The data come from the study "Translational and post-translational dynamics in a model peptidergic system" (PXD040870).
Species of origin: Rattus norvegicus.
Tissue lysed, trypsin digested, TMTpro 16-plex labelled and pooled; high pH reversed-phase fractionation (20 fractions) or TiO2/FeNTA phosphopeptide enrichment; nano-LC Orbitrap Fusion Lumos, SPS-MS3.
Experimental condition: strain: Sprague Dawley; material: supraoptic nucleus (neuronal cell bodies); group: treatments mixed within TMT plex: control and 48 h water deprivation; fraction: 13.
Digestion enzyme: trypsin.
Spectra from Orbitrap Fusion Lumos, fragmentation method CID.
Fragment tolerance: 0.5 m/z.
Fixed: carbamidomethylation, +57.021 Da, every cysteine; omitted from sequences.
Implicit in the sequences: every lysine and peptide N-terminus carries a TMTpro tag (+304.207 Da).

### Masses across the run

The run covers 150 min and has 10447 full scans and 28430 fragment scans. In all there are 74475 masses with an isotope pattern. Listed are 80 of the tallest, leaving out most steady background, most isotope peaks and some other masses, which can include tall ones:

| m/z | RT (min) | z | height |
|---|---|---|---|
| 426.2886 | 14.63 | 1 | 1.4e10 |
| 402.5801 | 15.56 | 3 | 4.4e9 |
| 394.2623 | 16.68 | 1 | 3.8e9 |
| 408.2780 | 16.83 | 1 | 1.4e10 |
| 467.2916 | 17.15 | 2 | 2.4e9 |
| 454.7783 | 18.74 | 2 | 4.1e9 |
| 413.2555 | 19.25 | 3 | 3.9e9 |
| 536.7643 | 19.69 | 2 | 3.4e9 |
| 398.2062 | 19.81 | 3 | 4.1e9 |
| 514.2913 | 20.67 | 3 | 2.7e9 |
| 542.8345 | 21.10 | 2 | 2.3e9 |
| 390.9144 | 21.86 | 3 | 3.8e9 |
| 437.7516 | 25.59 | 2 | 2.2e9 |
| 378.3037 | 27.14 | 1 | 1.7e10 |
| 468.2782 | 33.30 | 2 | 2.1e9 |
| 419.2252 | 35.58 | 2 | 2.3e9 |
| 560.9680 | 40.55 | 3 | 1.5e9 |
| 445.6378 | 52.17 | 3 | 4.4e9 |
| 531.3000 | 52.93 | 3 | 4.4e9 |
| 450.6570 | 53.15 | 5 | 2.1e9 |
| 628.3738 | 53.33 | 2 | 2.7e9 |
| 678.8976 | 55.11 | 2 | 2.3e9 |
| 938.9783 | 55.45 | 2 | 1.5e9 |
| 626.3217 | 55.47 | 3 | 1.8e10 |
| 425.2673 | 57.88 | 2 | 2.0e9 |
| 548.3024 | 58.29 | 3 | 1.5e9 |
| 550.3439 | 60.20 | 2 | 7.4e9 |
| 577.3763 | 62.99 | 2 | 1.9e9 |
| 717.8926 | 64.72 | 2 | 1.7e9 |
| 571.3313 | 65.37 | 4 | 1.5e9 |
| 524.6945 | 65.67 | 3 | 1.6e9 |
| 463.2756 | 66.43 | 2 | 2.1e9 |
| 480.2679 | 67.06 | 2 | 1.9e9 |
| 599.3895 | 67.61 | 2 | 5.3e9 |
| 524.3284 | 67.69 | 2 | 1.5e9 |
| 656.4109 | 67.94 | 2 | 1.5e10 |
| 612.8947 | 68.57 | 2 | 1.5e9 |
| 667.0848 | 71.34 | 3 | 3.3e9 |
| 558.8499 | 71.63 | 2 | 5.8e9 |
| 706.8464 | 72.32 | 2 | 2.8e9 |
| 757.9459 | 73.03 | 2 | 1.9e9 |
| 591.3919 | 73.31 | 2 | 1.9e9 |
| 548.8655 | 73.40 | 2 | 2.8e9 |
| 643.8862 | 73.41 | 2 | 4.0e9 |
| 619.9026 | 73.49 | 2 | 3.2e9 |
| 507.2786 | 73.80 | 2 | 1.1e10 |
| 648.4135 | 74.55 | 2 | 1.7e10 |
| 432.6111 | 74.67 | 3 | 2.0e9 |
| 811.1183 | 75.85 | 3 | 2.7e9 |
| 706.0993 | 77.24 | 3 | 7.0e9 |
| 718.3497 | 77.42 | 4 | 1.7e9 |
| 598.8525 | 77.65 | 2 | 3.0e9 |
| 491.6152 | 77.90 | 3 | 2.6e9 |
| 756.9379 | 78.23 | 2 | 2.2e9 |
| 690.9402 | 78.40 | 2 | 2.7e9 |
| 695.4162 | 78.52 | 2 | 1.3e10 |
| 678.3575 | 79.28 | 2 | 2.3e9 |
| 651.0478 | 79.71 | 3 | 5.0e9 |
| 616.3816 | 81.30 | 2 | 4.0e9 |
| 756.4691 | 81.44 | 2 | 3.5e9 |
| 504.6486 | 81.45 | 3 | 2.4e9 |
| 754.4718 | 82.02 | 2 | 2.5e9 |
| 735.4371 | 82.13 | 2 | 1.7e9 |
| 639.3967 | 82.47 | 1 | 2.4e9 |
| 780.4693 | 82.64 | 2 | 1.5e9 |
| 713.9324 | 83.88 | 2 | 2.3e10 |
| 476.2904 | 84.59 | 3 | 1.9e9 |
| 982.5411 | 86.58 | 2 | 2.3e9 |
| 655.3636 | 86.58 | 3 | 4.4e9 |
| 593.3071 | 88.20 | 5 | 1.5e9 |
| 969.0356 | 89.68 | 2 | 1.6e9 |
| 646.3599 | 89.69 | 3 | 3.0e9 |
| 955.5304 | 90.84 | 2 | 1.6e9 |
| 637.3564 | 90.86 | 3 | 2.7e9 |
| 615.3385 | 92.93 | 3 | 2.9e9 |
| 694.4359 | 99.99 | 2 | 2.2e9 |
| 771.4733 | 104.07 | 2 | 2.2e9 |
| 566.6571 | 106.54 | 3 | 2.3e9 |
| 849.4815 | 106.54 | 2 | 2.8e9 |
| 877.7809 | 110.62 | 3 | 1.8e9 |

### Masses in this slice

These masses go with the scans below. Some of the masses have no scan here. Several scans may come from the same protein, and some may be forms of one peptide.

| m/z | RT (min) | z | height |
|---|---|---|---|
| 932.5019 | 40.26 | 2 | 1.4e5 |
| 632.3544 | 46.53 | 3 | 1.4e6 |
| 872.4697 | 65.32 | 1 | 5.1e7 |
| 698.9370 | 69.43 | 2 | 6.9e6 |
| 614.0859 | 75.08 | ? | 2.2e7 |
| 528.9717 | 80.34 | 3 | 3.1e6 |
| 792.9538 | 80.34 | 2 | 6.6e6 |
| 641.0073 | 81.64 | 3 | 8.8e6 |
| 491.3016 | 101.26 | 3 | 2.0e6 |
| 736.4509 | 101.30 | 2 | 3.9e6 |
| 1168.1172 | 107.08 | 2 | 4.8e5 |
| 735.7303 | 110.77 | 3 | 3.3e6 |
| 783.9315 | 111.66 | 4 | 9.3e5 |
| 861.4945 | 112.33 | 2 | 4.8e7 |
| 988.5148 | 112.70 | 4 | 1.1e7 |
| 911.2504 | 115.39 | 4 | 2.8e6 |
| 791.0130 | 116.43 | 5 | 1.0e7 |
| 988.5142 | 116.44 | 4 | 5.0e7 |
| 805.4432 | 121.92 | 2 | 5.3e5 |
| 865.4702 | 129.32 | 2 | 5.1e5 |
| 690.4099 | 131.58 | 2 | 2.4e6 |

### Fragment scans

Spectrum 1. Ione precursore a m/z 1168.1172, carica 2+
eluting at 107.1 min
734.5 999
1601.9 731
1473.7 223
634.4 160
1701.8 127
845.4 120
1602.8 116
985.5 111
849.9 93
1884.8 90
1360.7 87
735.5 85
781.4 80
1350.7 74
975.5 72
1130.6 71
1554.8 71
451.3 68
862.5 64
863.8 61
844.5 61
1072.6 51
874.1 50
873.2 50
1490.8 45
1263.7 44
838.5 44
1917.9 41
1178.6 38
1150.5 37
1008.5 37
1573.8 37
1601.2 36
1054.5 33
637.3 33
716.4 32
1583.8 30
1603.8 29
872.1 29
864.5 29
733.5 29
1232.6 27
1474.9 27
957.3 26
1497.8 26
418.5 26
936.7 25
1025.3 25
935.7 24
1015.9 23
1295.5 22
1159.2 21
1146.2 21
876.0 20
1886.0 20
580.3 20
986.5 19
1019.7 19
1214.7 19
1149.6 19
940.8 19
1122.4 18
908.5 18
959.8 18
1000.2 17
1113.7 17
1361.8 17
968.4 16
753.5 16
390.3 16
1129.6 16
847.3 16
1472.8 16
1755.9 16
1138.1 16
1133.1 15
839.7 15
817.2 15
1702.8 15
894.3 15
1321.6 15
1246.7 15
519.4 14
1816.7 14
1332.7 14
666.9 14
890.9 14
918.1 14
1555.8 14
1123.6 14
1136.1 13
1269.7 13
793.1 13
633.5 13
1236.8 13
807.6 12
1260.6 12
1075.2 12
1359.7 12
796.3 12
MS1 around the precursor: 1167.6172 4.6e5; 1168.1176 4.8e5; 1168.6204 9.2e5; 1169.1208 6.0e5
Sequence: LTDFGFSCQLQPGEK
ID confidence: very strong
Protein: Phosphorylase b kinase gamma catalytic chain, skeletal muscle/heart isoform (Phkg1, P13286)
Peak assignments:
y1: 451.3
b3: 634.4
y3: 637.3
y4-H2O: 716.4
y4: 734.5
y4 iso1: 735.5
b4: 781.4
b5: 838.5
y5-H2O: 844.5
y5-NH3: 845.4
y5: 862.5
y6: 975.5
b6: 985.5
b6 iso1: 986.5
b7-H2O: 1054.5
b7: 1072.6
precursor-H2O++: 1159.2
b8: 1232.6
y8: 1263.7
y9: 1350.7
b9: 1360.7
b9 iso1: 1361.8
b10: 1473.7
b10 iso1: 1474.9
y10: 1497.8
y11: 1554.8
y11 iso1: 1555.8
a11: 1573.8
b11-H2O: 1583.8
b11: 1601.9
b11 iso1: 1602.8
y12: 1701.8
y12 iso1: 1702.8
b14: 1884.8
b14 iso1: 1886.0
y14: 1917.9

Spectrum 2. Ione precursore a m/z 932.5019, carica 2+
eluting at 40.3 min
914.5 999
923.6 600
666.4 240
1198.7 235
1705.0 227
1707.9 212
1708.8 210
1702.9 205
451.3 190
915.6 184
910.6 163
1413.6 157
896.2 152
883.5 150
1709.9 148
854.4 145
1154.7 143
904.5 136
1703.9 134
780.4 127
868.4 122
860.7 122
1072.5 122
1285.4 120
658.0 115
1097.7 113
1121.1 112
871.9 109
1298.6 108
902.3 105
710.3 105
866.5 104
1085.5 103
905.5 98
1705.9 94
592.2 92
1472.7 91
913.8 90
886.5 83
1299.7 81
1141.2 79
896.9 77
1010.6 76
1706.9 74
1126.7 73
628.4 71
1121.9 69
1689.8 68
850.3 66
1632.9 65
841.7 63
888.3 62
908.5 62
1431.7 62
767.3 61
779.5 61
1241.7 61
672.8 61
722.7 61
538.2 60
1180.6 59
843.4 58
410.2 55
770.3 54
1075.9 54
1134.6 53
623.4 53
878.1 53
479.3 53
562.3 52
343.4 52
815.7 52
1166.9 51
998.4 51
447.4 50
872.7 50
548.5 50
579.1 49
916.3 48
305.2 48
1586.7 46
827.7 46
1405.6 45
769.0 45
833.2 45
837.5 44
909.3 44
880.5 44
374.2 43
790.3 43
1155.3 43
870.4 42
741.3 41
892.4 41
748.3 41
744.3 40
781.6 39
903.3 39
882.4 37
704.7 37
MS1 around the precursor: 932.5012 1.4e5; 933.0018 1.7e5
Sequence: SSSGSGSSGSLSQK
ID confidence: very strong
Protein: Mediator of RNA polymerase II transcription subunit 1 (Med1, D3ZRN2)
Peak assignments:
y1 or a2: 451.3
b2: 479.3
a3: 538.2
b3-H2O: 548.5
y2-NH3: 562.3
b4: 623.4
y3: 666.4
b5: 710.3
b6: 767.3
y4: 779.5
b7: 854.4
y5: 866.5
b9: 998.4
y7: 1010.6
b10: 1085.5
y8: 1097.7
y9: 1154.7
b11-H2O: 1180.6
b11: 1198.7
y10: 1241.7
b12: 1285.4
y11: 1298.6
y11 iso1: 1299.7
b13: 1413.6
y13: 1472.7

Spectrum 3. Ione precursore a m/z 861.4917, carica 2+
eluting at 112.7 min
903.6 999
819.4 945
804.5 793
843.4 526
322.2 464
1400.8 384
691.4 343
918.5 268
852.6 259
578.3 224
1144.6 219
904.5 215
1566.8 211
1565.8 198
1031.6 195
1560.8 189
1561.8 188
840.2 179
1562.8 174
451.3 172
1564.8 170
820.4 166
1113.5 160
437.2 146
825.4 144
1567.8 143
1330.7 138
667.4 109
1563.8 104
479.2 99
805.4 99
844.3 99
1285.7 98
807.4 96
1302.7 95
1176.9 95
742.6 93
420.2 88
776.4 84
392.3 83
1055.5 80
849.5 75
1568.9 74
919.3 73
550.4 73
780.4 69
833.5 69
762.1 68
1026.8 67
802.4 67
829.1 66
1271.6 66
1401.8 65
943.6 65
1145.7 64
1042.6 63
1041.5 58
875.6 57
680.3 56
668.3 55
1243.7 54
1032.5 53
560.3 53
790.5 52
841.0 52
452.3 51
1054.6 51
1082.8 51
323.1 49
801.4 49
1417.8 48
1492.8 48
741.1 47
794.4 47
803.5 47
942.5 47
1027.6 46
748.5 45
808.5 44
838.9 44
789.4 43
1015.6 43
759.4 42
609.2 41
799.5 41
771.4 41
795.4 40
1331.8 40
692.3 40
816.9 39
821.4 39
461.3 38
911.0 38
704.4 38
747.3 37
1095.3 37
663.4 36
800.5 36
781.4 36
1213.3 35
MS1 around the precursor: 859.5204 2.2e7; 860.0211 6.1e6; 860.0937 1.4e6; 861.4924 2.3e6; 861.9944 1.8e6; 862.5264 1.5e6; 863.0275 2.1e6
Sequence: SSVLLVPLGDDFR
ID confidence: very strong
Protein: Alpha-mannosidase (Man2a2, A0A0G2JWG1)
Peak assignments:
y2: 322.2
b1: 392.3
y3-NH3: 420.2
y3: 437.2
a2: 451.3
b2-H2O: 461.3
b2: 479.2
a3: 550.4
b3-H2O: 560.3
b3: 578.3
y5: 609.2
a4: 663.4
b4: 691.4
b4 iso1: 692.3
y6-H2O: 704.4
y7-H2O: 801.4
y7-NH3: 802.4
b5: 804.5
b5 iso1: 805.4
y7: 819.4
y7 iso1: 820.4
precursor-H2O++: 852.6
a6: 875.6
b6: 903.6
b6 iso1: 904.5
y8: 918.5
y8 iso1: 919.3
y9: 1031.6
y9 iso1: 1032.5
y10: 1144.6
y10 iso1: 1145.7
y11: 1243.7
b10: 1285.7
y12: 1330.7
y12 iso1: 1331.8
b11: 1400.8
b11 iso1: 1401.8

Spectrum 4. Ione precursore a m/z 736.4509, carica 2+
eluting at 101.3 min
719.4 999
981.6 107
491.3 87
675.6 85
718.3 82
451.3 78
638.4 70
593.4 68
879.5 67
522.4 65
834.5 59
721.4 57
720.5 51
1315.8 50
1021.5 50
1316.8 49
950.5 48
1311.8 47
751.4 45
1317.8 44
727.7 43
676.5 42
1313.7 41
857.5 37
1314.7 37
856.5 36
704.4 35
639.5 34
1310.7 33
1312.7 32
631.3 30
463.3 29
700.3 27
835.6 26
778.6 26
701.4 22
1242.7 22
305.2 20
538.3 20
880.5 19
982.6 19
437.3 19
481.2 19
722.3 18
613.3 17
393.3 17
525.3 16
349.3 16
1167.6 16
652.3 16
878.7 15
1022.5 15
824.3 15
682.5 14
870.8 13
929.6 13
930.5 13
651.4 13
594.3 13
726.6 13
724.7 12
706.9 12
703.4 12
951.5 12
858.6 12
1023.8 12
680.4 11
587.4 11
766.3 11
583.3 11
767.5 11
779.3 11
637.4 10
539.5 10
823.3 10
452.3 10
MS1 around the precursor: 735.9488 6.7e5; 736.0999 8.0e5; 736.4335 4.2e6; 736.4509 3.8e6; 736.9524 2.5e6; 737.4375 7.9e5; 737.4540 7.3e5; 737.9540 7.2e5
Sequence: WFLQAAK
ID confidence: very strong
Protein: Glucose-6-phosphate isomerase (Gpi, Q6P6V0)
Peak assignments:
y1: 451.3
y1 iso1: 452.3
a1: 463.3
b1 or y6++: 491.3
y2: 522.4
y3: 593.4
y3 iso1: 594.3
b2: 638.4
b2 iso1: 639.5
y4-NH3: 704.4
y4: 721.4
y4 iso1: 722.3
b3: 751.4
y5: 834.5
y5 iso1: 835.6
b4: 879.5
b4 iso1: 880.5
b5: 950.5
b5 iso1: 951.5
y6: 981.6
y6 iso1: 982.6
b6: 1021.5
b6 iso1: 1022.5

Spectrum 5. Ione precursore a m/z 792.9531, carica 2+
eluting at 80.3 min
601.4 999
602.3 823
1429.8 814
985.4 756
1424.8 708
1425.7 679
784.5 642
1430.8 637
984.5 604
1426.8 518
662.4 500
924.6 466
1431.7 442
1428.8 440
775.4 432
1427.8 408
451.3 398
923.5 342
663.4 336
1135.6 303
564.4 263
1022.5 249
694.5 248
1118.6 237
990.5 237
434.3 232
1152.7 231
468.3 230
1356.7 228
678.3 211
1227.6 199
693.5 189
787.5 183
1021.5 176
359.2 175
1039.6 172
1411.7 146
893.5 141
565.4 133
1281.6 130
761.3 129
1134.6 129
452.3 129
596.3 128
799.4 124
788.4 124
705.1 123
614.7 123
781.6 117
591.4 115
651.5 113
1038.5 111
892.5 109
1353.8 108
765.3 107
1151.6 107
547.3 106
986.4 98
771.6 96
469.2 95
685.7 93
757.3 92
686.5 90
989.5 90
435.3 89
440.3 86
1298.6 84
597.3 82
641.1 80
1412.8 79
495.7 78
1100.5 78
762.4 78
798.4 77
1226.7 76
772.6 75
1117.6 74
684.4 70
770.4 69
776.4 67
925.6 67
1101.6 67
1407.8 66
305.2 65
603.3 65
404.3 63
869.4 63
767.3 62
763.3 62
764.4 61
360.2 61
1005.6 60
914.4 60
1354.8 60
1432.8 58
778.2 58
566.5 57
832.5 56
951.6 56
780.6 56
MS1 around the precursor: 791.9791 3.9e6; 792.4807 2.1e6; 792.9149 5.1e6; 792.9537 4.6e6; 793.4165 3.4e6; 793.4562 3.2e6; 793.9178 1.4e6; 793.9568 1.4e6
Sequence: EIDTEELK
ID confidence: strong
Protein: UDP-glucose glycoprotein glucosyltransferase 2 (ENSRNOG00000063112, A0A8I6AAP2)
Peak assignments:
b1: 434.3
b1 iso1: 435.3
y1: 451.3
y1 iso1: 452.3
b2: 547.3
y2: 564.4
b3: 662.4
y3: 693.5
b5: 892.5
y5: 923.5
b6: 1021.5
y6: 1038.5
b7: 1134.6
y7: 1151.6

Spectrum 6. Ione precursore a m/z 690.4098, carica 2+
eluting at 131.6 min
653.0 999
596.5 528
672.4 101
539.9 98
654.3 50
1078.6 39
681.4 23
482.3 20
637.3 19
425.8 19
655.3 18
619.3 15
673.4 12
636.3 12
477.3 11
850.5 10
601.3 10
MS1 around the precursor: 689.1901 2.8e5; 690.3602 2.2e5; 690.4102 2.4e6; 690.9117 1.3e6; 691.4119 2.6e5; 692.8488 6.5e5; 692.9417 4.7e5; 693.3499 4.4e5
Sequence: ATPIYLDILG
ID confidence: strong
Protein: NT-3 growth factor receptor (Ntrk3, Q03351)
Peak assignments:
precursor-H2O++: 681.4
b5: 850.5
b7: 1078.6

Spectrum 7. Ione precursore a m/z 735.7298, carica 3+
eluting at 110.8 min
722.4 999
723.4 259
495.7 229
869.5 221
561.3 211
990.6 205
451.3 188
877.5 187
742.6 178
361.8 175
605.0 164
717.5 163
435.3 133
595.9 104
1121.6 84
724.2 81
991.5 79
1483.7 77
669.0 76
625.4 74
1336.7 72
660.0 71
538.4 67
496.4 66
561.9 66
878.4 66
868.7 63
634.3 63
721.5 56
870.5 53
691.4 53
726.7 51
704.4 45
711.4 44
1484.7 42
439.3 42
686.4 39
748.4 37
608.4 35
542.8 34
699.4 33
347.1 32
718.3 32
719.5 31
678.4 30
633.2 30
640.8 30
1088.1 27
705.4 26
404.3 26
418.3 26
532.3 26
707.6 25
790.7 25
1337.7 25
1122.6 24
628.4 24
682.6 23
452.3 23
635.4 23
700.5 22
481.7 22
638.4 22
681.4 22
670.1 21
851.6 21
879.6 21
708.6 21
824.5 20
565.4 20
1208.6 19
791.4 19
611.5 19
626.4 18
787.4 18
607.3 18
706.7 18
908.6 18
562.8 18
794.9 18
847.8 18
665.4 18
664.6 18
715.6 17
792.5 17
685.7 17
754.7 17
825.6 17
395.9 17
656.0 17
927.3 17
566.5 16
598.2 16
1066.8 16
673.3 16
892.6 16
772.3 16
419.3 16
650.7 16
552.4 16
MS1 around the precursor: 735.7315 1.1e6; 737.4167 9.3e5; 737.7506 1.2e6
Sequence: NITDEIMSQFPSSK
ID confidence: very strong
Protein: Transforming growth factor beta-1-induced transcript 1 protein (Tgfb1i1, Q99PD6)
Peak assignments:
y4++: 361.8
y5++: 435.3
y1: 451.3
y1 iso1: 452.3
b6++: 495.7
b2: 532.3
y2: 538.4
y7++: 542.8
b7++: 561.3
b8-H2O++: 595.9
b8++: 605.0
y3: 625.4
y3 iso1: 626.4
b9++: 669.0
y4: 722.4
y4 iso1: 723.4
b10++: 742.6
b4: 748.4
y5-H2O: 851.6
y5: 869.5
y5 iso1: 870.5
b5: 877.5
b5 iso1: 878.4
b6: 990.6
b6 iso1: 991.5
b7: 1121.6
b7 iso1: 1122.6
b8: 1208.6
b9: 1336.7
b9 iso1: 1337.7
b10: 1483.7
b10 iso1: 1484.7

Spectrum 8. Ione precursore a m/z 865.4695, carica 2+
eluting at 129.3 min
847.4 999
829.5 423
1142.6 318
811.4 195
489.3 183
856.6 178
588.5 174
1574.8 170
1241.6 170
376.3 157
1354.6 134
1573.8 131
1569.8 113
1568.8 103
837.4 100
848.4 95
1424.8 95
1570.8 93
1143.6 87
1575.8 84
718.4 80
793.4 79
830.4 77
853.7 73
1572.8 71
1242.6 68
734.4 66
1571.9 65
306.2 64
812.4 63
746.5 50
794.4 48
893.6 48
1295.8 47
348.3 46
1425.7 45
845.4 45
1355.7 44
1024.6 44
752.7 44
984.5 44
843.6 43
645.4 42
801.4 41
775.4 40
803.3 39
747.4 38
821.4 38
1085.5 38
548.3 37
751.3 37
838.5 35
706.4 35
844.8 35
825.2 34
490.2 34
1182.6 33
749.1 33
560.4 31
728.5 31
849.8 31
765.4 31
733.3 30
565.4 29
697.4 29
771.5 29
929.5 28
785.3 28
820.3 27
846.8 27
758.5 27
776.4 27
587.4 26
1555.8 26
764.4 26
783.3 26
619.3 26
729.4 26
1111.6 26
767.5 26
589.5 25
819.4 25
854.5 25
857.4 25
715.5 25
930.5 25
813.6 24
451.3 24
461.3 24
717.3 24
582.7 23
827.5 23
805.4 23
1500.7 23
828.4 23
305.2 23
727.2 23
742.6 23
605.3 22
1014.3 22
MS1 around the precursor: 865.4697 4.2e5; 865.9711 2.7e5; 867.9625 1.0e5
Sequence: ALVGTFMSALEMR
ID confidence: very strong
Protein: Triokinase/FMN cyclase (Tkfc, Q4KLZ6)
Peak assignments:
y2: 306.2
a1: 348.3
b1: 376.3
a2: 461.3
b2: 489.3
b2 iso1: 490.2
y4: 548.3
a3: 560.4
b3: 588.5
b3 iso1: 589.5
y5: 619.3
b4: 645.4
y6: 706.4
a5: 718.4
b5-H2O: 728.5
b5: 746.5
y7-H2O: 819.4
y7: 837.4
y7 iso1: 838.5
precursor-H2O++: 856.6
b6: 893.6
y8: 984.5
b7: 1024.6
y9: 1085.5
b8: 1111.6
y10: 1142.6
y10 iso1: 1143.6
b9: 1182.6
y11: 1241.6
y11 iso1: 1242.6
b10: 1295.8
y12: 1354.6
y12 iso1: 1355.7
b11: 1424.8
b11 iso1: 1425.7
b12: 1555.8

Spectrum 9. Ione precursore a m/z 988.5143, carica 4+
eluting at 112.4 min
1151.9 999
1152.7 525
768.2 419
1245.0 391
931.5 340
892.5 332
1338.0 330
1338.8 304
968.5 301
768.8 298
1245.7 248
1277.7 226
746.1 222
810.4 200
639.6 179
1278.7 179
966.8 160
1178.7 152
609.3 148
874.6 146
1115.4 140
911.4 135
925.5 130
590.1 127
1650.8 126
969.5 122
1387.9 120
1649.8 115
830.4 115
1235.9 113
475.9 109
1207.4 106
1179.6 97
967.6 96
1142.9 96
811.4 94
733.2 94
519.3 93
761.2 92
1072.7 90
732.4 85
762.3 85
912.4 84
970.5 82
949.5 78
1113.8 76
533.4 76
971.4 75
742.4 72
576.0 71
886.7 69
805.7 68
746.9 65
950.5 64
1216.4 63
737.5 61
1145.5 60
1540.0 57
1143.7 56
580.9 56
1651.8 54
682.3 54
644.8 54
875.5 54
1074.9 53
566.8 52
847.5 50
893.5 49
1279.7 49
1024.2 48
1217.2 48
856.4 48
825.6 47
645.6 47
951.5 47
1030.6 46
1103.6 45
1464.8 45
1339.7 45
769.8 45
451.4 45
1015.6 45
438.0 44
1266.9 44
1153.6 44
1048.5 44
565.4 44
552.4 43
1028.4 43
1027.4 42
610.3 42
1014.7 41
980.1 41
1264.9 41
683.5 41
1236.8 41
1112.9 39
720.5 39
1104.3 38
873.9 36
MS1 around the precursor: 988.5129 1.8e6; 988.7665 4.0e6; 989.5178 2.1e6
Sequence: VDYQTGPIVWGEPGTN(+0.98)GQHAFYQLIHQGTK
ID confidence: strong
Protein: Glucose-6-phosphate isomerase (Gpi, Q6P6V0)
Peak assignments:
y1: 451.4
b2: 519.3
y2: 552.4
y3: 609.3
y3 iso1: 610.3
b3: 682.3
b10++: 732.4
y4: 737.5
y18+++: 768.2
b4: 810.4
b4 iso1: 811.4
y20+++: 830.4
y5-H2O: 856.4
y5: 874.6
y5 iso1: 875.5
y21+++: 892.5
b5: 911.4
b5 iso1: 912.4
b6: 968.5
b6 iso1: 969.5
y15++: 1024.2
b7-NH3: 1048.5
y18++: 1151.9
b8: 1178.7
b8 iso1: 1179.6
b20++ or y19-H2O++: 1207.4
y20++: 1245.0
b9: 1277.7
b9 iso1: 1278.7
y21++: 1338.0
b12: 1649.8
b12 iso1: 1650.8

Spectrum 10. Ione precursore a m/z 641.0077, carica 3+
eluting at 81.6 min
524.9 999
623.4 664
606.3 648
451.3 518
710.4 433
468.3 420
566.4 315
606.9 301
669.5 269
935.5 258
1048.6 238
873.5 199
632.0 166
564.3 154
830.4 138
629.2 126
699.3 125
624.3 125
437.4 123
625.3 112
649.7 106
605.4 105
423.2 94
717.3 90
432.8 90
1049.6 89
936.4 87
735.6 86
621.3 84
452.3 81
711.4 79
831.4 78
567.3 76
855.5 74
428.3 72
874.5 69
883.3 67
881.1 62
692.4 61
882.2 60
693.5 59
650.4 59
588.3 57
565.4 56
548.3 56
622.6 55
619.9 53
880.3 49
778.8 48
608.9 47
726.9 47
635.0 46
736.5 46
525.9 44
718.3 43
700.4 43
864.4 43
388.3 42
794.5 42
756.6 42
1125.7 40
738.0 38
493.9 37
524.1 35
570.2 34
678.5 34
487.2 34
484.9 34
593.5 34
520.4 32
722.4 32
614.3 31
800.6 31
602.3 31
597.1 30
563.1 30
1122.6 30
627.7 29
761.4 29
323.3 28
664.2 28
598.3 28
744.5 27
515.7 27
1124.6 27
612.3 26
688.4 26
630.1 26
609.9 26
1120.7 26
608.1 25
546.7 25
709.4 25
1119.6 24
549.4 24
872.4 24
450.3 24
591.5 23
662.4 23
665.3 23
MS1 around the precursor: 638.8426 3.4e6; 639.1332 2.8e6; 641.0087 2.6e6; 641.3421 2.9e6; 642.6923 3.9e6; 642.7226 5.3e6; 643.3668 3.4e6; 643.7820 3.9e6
Sequence: EETAEAIYSGDK
ID confidence: very strong
Protein: UDP-glucose glycoprotein glucosyltransferase 2 (ENSRNOG00000063112, A0A8I6AAP2)
Peak assignments:
b5++: 432.8
y5++: 437.4
y1: 451.3
y1 iso1: 452.3
b6++: 468.3
b7++: 524.9
y2-H2O: 548.3
y2: 566.4
y2 iso1: 567.3
y3-H2O: 605.4
b8++: 606.3
y3: 623.4
y3 iso1: 624.3
b9++: 649.7
b10-H2O++: 669.5
y4-H2O: 692.4
y4: 710.4
y4 iso1: 711.4
b4-H2O: 717.3
b4-H2O iso1: 718.3
y5-H2O: 855.5
b5: 864.4
y5: 873.5
y5 iso1: 874.5
b6: 935.5
b6 iso1: 936.4
b7: 1048.6
b7 iso1: 1049.6

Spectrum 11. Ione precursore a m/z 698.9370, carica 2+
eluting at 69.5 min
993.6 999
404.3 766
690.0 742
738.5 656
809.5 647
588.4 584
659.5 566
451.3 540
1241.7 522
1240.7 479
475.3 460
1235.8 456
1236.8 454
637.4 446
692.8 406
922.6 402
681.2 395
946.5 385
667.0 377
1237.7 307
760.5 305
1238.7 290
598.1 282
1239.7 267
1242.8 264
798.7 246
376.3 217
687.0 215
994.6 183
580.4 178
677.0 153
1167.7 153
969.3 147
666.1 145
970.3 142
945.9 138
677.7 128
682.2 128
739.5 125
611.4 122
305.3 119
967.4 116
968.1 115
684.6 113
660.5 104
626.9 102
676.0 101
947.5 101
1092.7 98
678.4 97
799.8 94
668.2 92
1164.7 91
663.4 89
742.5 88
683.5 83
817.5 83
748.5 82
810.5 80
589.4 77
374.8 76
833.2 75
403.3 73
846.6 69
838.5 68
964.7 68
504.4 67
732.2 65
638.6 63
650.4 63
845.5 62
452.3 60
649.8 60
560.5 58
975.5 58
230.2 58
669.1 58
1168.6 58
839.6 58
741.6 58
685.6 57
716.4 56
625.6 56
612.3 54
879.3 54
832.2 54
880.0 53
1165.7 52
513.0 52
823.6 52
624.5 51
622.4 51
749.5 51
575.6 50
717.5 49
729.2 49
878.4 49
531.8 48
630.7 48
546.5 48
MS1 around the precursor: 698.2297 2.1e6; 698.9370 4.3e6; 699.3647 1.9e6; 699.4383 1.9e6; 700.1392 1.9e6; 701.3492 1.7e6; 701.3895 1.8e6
Sequence: IGLQTEK
ID confidence: strong
Protein: Dynein, axonemal, heavy chain 11 (Dnah11, A0ABK0M1S5)
Peak assignments:
y1: 451.3
y1 iso1: 452.3
b2: 475.3
a3: 560.5
y2: 580.4
b3: 588.4
b3 iso1: 589.4
y3-H2O: 663.4
y3: 681.2
y3 iso1: 682.2
precursor-H2O++: 690.0
b4: 716.4
y4: 809.5
y4 iso1: 810.5
b5: 817.5
y5: 922.6
b6: 946.5
b6 iso1: 947.5

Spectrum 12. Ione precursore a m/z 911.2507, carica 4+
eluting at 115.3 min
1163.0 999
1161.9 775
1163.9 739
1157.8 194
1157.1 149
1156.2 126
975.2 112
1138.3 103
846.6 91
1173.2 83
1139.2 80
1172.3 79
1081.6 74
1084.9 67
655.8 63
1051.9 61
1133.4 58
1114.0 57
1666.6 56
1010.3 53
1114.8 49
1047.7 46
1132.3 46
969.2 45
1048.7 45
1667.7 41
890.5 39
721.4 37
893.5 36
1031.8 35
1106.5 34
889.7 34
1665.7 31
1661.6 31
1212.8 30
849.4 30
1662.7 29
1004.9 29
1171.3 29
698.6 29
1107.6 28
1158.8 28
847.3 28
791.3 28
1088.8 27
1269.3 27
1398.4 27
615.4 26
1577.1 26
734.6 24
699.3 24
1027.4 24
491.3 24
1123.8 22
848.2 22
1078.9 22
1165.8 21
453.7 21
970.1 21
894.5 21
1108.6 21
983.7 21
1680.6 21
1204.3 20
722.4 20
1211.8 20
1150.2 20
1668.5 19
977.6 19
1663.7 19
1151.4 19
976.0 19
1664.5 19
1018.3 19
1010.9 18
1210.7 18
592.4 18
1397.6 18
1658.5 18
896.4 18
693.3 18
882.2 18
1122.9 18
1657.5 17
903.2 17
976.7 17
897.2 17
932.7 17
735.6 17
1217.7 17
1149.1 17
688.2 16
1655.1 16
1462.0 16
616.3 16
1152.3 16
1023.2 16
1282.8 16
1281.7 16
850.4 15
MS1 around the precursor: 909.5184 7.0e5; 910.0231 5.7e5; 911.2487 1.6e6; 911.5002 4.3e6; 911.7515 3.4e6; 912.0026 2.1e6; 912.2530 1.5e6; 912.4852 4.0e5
Sequence: SVTEQGAELSNEERNLLSVAYKNVVGAR
ID confidence: very strong
Protein: 14-3-3 protein zeta/delta (Ywhaz, P63102)
Peak assignments:
b2: 491.3
y6: 615.4
b4: 721.4
b4 iso1: 722.4
y20+++: 846.6
b5: 849.4
b5 iso1: 850.4
b15++: 975.2
b16++: 1031.8
y7: 1047.7
b8: 1106.5
b8 iso1: 1107.6
b27+++: 1157.1

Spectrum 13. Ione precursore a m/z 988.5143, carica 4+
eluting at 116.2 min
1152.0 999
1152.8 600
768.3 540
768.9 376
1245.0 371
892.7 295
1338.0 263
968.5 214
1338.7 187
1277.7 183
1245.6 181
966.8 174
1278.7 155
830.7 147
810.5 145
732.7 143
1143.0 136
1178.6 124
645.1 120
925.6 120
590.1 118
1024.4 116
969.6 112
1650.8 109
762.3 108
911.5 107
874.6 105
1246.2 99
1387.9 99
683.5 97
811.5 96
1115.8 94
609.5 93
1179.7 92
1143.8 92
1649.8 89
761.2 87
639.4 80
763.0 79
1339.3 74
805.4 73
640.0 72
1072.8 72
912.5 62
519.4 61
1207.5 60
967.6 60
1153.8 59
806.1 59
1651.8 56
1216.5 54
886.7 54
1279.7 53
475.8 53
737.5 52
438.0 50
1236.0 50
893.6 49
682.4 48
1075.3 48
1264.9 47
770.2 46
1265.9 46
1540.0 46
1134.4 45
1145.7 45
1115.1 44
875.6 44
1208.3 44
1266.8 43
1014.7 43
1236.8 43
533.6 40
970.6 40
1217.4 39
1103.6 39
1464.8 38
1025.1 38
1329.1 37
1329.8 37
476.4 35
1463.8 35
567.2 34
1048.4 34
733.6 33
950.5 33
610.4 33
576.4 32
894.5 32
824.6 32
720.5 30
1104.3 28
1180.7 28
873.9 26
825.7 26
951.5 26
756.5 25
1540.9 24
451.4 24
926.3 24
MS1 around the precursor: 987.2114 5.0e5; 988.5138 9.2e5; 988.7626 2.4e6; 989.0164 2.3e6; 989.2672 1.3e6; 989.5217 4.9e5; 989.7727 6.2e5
The same precursor as scan 9, but 4 min later. Recurring here: scan 9's y3, y4, y5, y15++, y18++, y18+++, y20++ and y21++.
Sequence: VDYQTGPIVWGEPGTN(+0.98)GQHAFYQLIHQGTK
ID confidence: strong
Protein: Glucose-6-phosphate isomerase (Gpi, Q6P6V0)
Peak assignments:
y1: 451.4
b2: 519.4
b8++: 590.1
y3: 609.5
y3 iso1: 610.4
b3: 682.4
b10++: 732.7
y4: 737.5
y18+++: 768.3
b4: 810.5
b4 iso1: 811.5
y5: 874.6
y5 iso1: 875.6
b5: 911.5
b5 iso1: 912.5
b6-H2O: 950.5
y14++: 966.8
b6: 968.5
b6 iso1: 969.6
y15++: 1024.4
y18++: 1152.0
b8: 1178.6
b8 iso1: 1179.7
y20++: 1245.0
b9: 1277.7
b9 iso1: 1278.7
y21++: 1338.0
b10: 1463.8
b10 iso1: 1464.8
b12: 1649.8
b12 iso1: 1650.8

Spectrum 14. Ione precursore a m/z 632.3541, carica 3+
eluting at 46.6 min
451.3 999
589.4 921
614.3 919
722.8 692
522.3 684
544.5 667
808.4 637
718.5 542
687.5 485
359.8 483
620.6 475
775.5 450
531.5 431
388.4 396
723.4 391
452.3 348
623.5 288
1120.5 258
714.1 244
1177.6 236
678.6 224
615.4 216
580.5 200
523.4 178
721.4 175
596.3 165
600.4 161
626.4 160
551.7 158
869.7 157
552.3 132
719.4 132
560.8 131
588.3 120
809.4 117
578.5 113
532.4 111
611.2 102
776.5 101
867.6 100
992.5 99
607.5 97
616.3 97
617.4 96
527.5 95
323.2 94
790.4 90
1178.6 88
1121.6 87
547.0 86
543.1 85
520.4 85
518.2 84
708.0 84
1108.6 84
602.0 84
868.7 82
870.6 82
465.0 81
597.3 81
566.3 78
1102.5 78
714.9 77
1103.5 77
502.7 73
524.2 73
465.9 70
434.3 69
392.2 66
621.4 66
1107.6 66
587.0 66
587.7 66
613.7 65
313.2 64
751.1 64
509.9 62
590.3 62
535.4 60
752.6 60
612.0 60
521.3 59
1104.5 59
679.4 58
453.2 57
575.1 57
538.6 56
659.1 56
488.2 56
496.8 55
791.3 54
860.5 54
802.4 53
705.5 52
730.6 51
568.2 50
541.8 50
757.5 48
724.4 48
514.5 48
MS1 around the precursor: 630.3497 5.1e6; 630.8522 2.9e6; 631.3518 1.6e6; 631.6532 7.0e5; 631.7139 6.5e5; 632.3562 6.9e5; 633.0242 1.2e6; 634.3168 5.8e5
Sequence: SGASNSPSQGPVAK
ID confidence: very strong
Protein: UDP-glucose glycoprotein glucosyltransferase 2 (ENSRNOG00000063112, A0A8I6AAP2)
Peak assignments:
y4++: 359.8
y5++: 388.4
b1: 392.2
y1-NH3: 434.3
y1: 451.3
y1 iso1: 452.3
b8++: 496.8
b3: 520.4
y2: 522.3
y2 iso1: 523.4
y8++: 544.5
b9++: 560.8
b10-H2O++: 580.5
y9++: 587.7
b10++: 589.4
b4: 607.5
precursor-H2O+++: 626.4
b12++: 687.5
y4: 718.5
y4 iso1: 719.4
b5: 721.4
b13++: 722.8
y13++: 752.6
y5-H2O: 757.5
y5: 775.5
y5 iso1: 776.5
b6-H2O: 790.4
b6: 808.4
b6 iso1: 809.4
b8: 992.5
b9-H2O: 1102.5
b9: 1120.5
b9 iso1: 1121.6
b10: 1177.6
b10 iso1: 1178.6

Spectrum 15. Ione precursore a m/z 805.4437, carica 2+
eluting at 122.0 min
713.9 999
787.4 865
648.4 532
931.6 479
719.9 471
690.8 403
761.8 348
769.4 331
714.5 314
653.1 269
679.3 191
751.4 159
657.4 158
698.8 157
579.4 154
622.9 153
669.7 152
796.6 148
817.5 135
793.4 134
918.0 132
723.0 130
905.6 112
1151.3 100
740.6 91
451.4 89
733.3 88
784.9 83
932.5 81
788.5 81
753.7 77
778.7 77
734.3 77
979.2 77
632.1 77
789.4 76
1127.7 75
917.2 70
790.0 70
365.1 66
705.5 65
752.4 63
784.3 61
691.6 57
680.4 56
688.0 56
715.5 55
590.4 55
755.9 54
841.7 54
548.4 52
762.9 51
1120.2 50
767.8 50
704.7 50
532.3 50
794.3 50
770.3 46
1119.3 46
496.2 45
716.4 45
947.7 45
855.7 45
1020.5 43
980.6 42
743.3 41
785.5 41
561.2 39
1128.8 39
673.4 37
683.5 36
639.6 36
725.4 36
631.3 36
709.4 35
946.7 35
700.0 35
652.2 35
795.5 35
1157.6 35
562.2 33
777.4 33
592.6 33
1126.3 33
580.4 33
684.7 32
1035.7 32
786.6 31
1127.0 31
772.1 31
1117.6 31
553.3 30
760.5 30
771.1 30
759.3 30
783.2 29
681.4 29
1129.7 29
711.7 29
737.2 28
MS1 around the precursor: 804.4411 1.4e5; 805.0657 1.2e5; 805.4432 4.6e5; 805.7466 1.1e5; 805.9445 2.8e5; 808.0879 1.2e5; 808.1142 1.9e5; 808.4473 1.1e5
Sequence: TLANLNPESSLF
ID confidence: weak
Protein: Glucose-6-phosphate isomerase (Gpi, Q6P6V0), if the peptide is right
Peak assignments:
b3: 590.4
y6: 679.3
y6 iso1: 680.4
y7: 793.4
y7 iso1: 794.3
precursor-H2O++: 796.6
b5: 817.5
b6: 931.6
b6 iso1: 932.5
y9: 1020.5
b8: 1157.6

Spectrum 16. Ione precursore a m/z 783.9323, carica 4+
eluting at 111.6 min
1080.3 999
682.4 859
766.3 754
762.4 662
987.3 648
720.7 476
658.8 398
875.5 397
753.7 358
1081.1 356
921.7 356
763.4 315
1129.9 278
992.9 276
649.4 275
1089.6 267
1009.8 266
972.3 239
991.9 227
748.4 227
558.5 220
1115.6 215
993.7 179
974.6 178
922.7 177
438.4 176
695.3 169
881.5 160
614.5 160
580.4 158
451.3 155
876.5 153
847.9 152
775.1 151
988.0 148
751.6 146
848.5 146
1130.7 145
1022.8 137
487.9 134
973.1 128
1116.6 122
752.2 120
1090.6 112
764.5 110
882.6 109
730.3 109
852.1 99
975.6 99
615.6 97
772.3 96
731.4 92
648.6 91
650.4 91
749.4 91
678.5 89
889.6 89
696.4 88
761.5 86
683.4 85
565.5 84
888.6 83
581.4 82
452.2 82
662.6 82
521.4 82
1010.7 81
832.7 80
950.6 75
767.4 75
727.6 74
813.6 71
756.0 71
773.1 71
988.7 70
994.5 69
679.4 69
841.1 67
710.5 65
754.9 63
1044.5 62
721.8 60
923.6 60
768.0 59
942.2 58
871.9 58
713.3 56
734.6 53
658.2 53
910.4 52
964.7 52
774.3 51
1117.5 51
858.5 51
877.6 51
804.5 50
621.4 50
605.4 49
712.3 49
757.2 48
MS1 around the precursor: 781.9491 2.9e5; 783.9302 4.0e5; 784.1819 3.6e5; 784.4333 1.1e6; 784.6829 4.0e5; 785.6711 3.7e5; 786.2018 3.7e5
Sequence: TDGALLVN(+0.98)AMFFKPHWDEK
ID confidence: strong
Protein: Serpin H1 (Serpinh1, P29457)
Peak assignments:
y1: 451.3
b2: 521.4
y6++: 558.5
y2: 580.4
a4: 621.4
b4: 649.4
b4 iso1: 650.4
y11+++: 682.4
y3: 695.3
y3 iso1: 696.4
y12+++: 720.7
y13+++: 753.7
b5: 762.4
b5 iso1: 763.4
b6: 875.5
b6 iso1: 876.5
y4: 881.5
y4 iso1: 882.6
y9++: 921.7
b7: 974.6
b7 iso1: 975.6
y10++: 987.3
b13++: 1009.8
y11++: 1022.8
y12++: 1080.3
b8: 1089.6
b8 iso1: 1090.6
y6: 1115.6
y6 iso1: 1116.6

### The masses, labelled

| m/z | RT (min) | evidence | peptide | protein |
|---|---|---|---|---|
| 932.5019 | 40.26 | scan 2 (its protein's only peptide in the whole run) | SSSGSGSSGSLSQK | Med1 (rests on one peptide) |
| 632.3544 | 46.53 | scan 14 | SGASNSPSQGPVAK | UDP-glucose glycoprotein glucosyltransferase 2 (A0A8I6AAP2) |
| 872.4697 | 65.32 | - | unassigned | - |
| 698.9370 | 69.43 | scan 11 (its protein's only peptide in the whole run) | IGLQTEK | Dnah11 (rests on one peptide) |
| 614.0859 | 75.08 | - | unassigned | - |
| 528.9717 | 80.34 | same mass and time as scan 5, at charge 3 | EIDTEELK | UDP-glucose glycoprotein glucosyltransferase 2 (A0A8I6AAP2) |
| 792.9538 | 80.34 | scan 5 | EIDTEELK | UDP-glucose glycoprotein glucosyltransferase 2 (A0A8I6AAP2) |
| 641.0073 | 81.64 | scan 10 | EETAEAIYSGDK | UDP-glucose glycoprotein glucosyltransferase 2 (A0A8I6AAP2) |
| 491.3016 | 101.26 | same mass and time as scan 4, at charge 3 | WFLQAAK | Gpi |
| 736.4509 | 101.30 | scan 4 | WFLQAAK | Gpi |
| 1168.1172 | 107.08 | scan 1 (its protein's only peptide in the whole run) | LTDFGFSCQLQPGEK | Phkg1 (rests on one peptide) |
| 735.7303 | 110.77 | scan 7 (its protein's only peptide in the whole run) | NITDEIMSQFPSSK | Tgfb1i1 (rests on one peptide) |
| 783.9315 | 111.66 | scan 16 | TDGALLVN(+0.98)AMFFKPHWDEK | Serpinh1 |
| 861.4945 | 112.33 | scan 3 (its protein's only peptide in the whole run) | SSVLLVPLGDDFR | Man2a2 (rests on one peptide) |
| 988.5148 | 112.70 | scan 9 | VDYQTGPIVWGEPGTN(+0.98)GQHAFYQLIHQGTK | Gpi |
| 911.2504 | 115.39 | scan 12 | SVTEQGAELSNEERNLLSVAYKNVVGAR | Ywhaz |
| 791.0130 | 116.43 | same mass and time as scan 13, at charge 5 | VDYQTGPIVWGEPGTN(+0.98)GQHAFYQLIHQGTK | Gpi |
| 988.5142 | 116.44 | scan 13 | VDYQTGPIVWGEPGTN(+0.98)GQHAFYQLIHQGTK | Gpi |
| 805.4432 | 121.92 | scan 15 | TLANLNPESSLF (only a guess) | Gpi, if the peptide is right |
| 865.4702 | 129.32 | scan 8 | ALVGTFMSALEMR | Tkfc |
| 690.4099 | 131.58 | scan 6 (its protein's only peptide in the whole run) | ATPIYLDILG | Ntrk3 (rests on one peptide) |

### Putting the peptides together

- Scans 4, 9 and 13: 2 peptides of Glucose-6-phosphate isomerase (Gpi, Q6P6V0). These scans cover residues 228-234 and 371-400 of its 558 residues. Scan 15 may belong here too.
- Scans 5, 10 and 14: 3 peptides of UDP-glucose glycoprotein glucosyltransferase 2 (ENSRNOG00000063112, A0A8I6AAP2). These scans cover residues 639-646, 822-833 and 1031-1044 of its 1519 residues.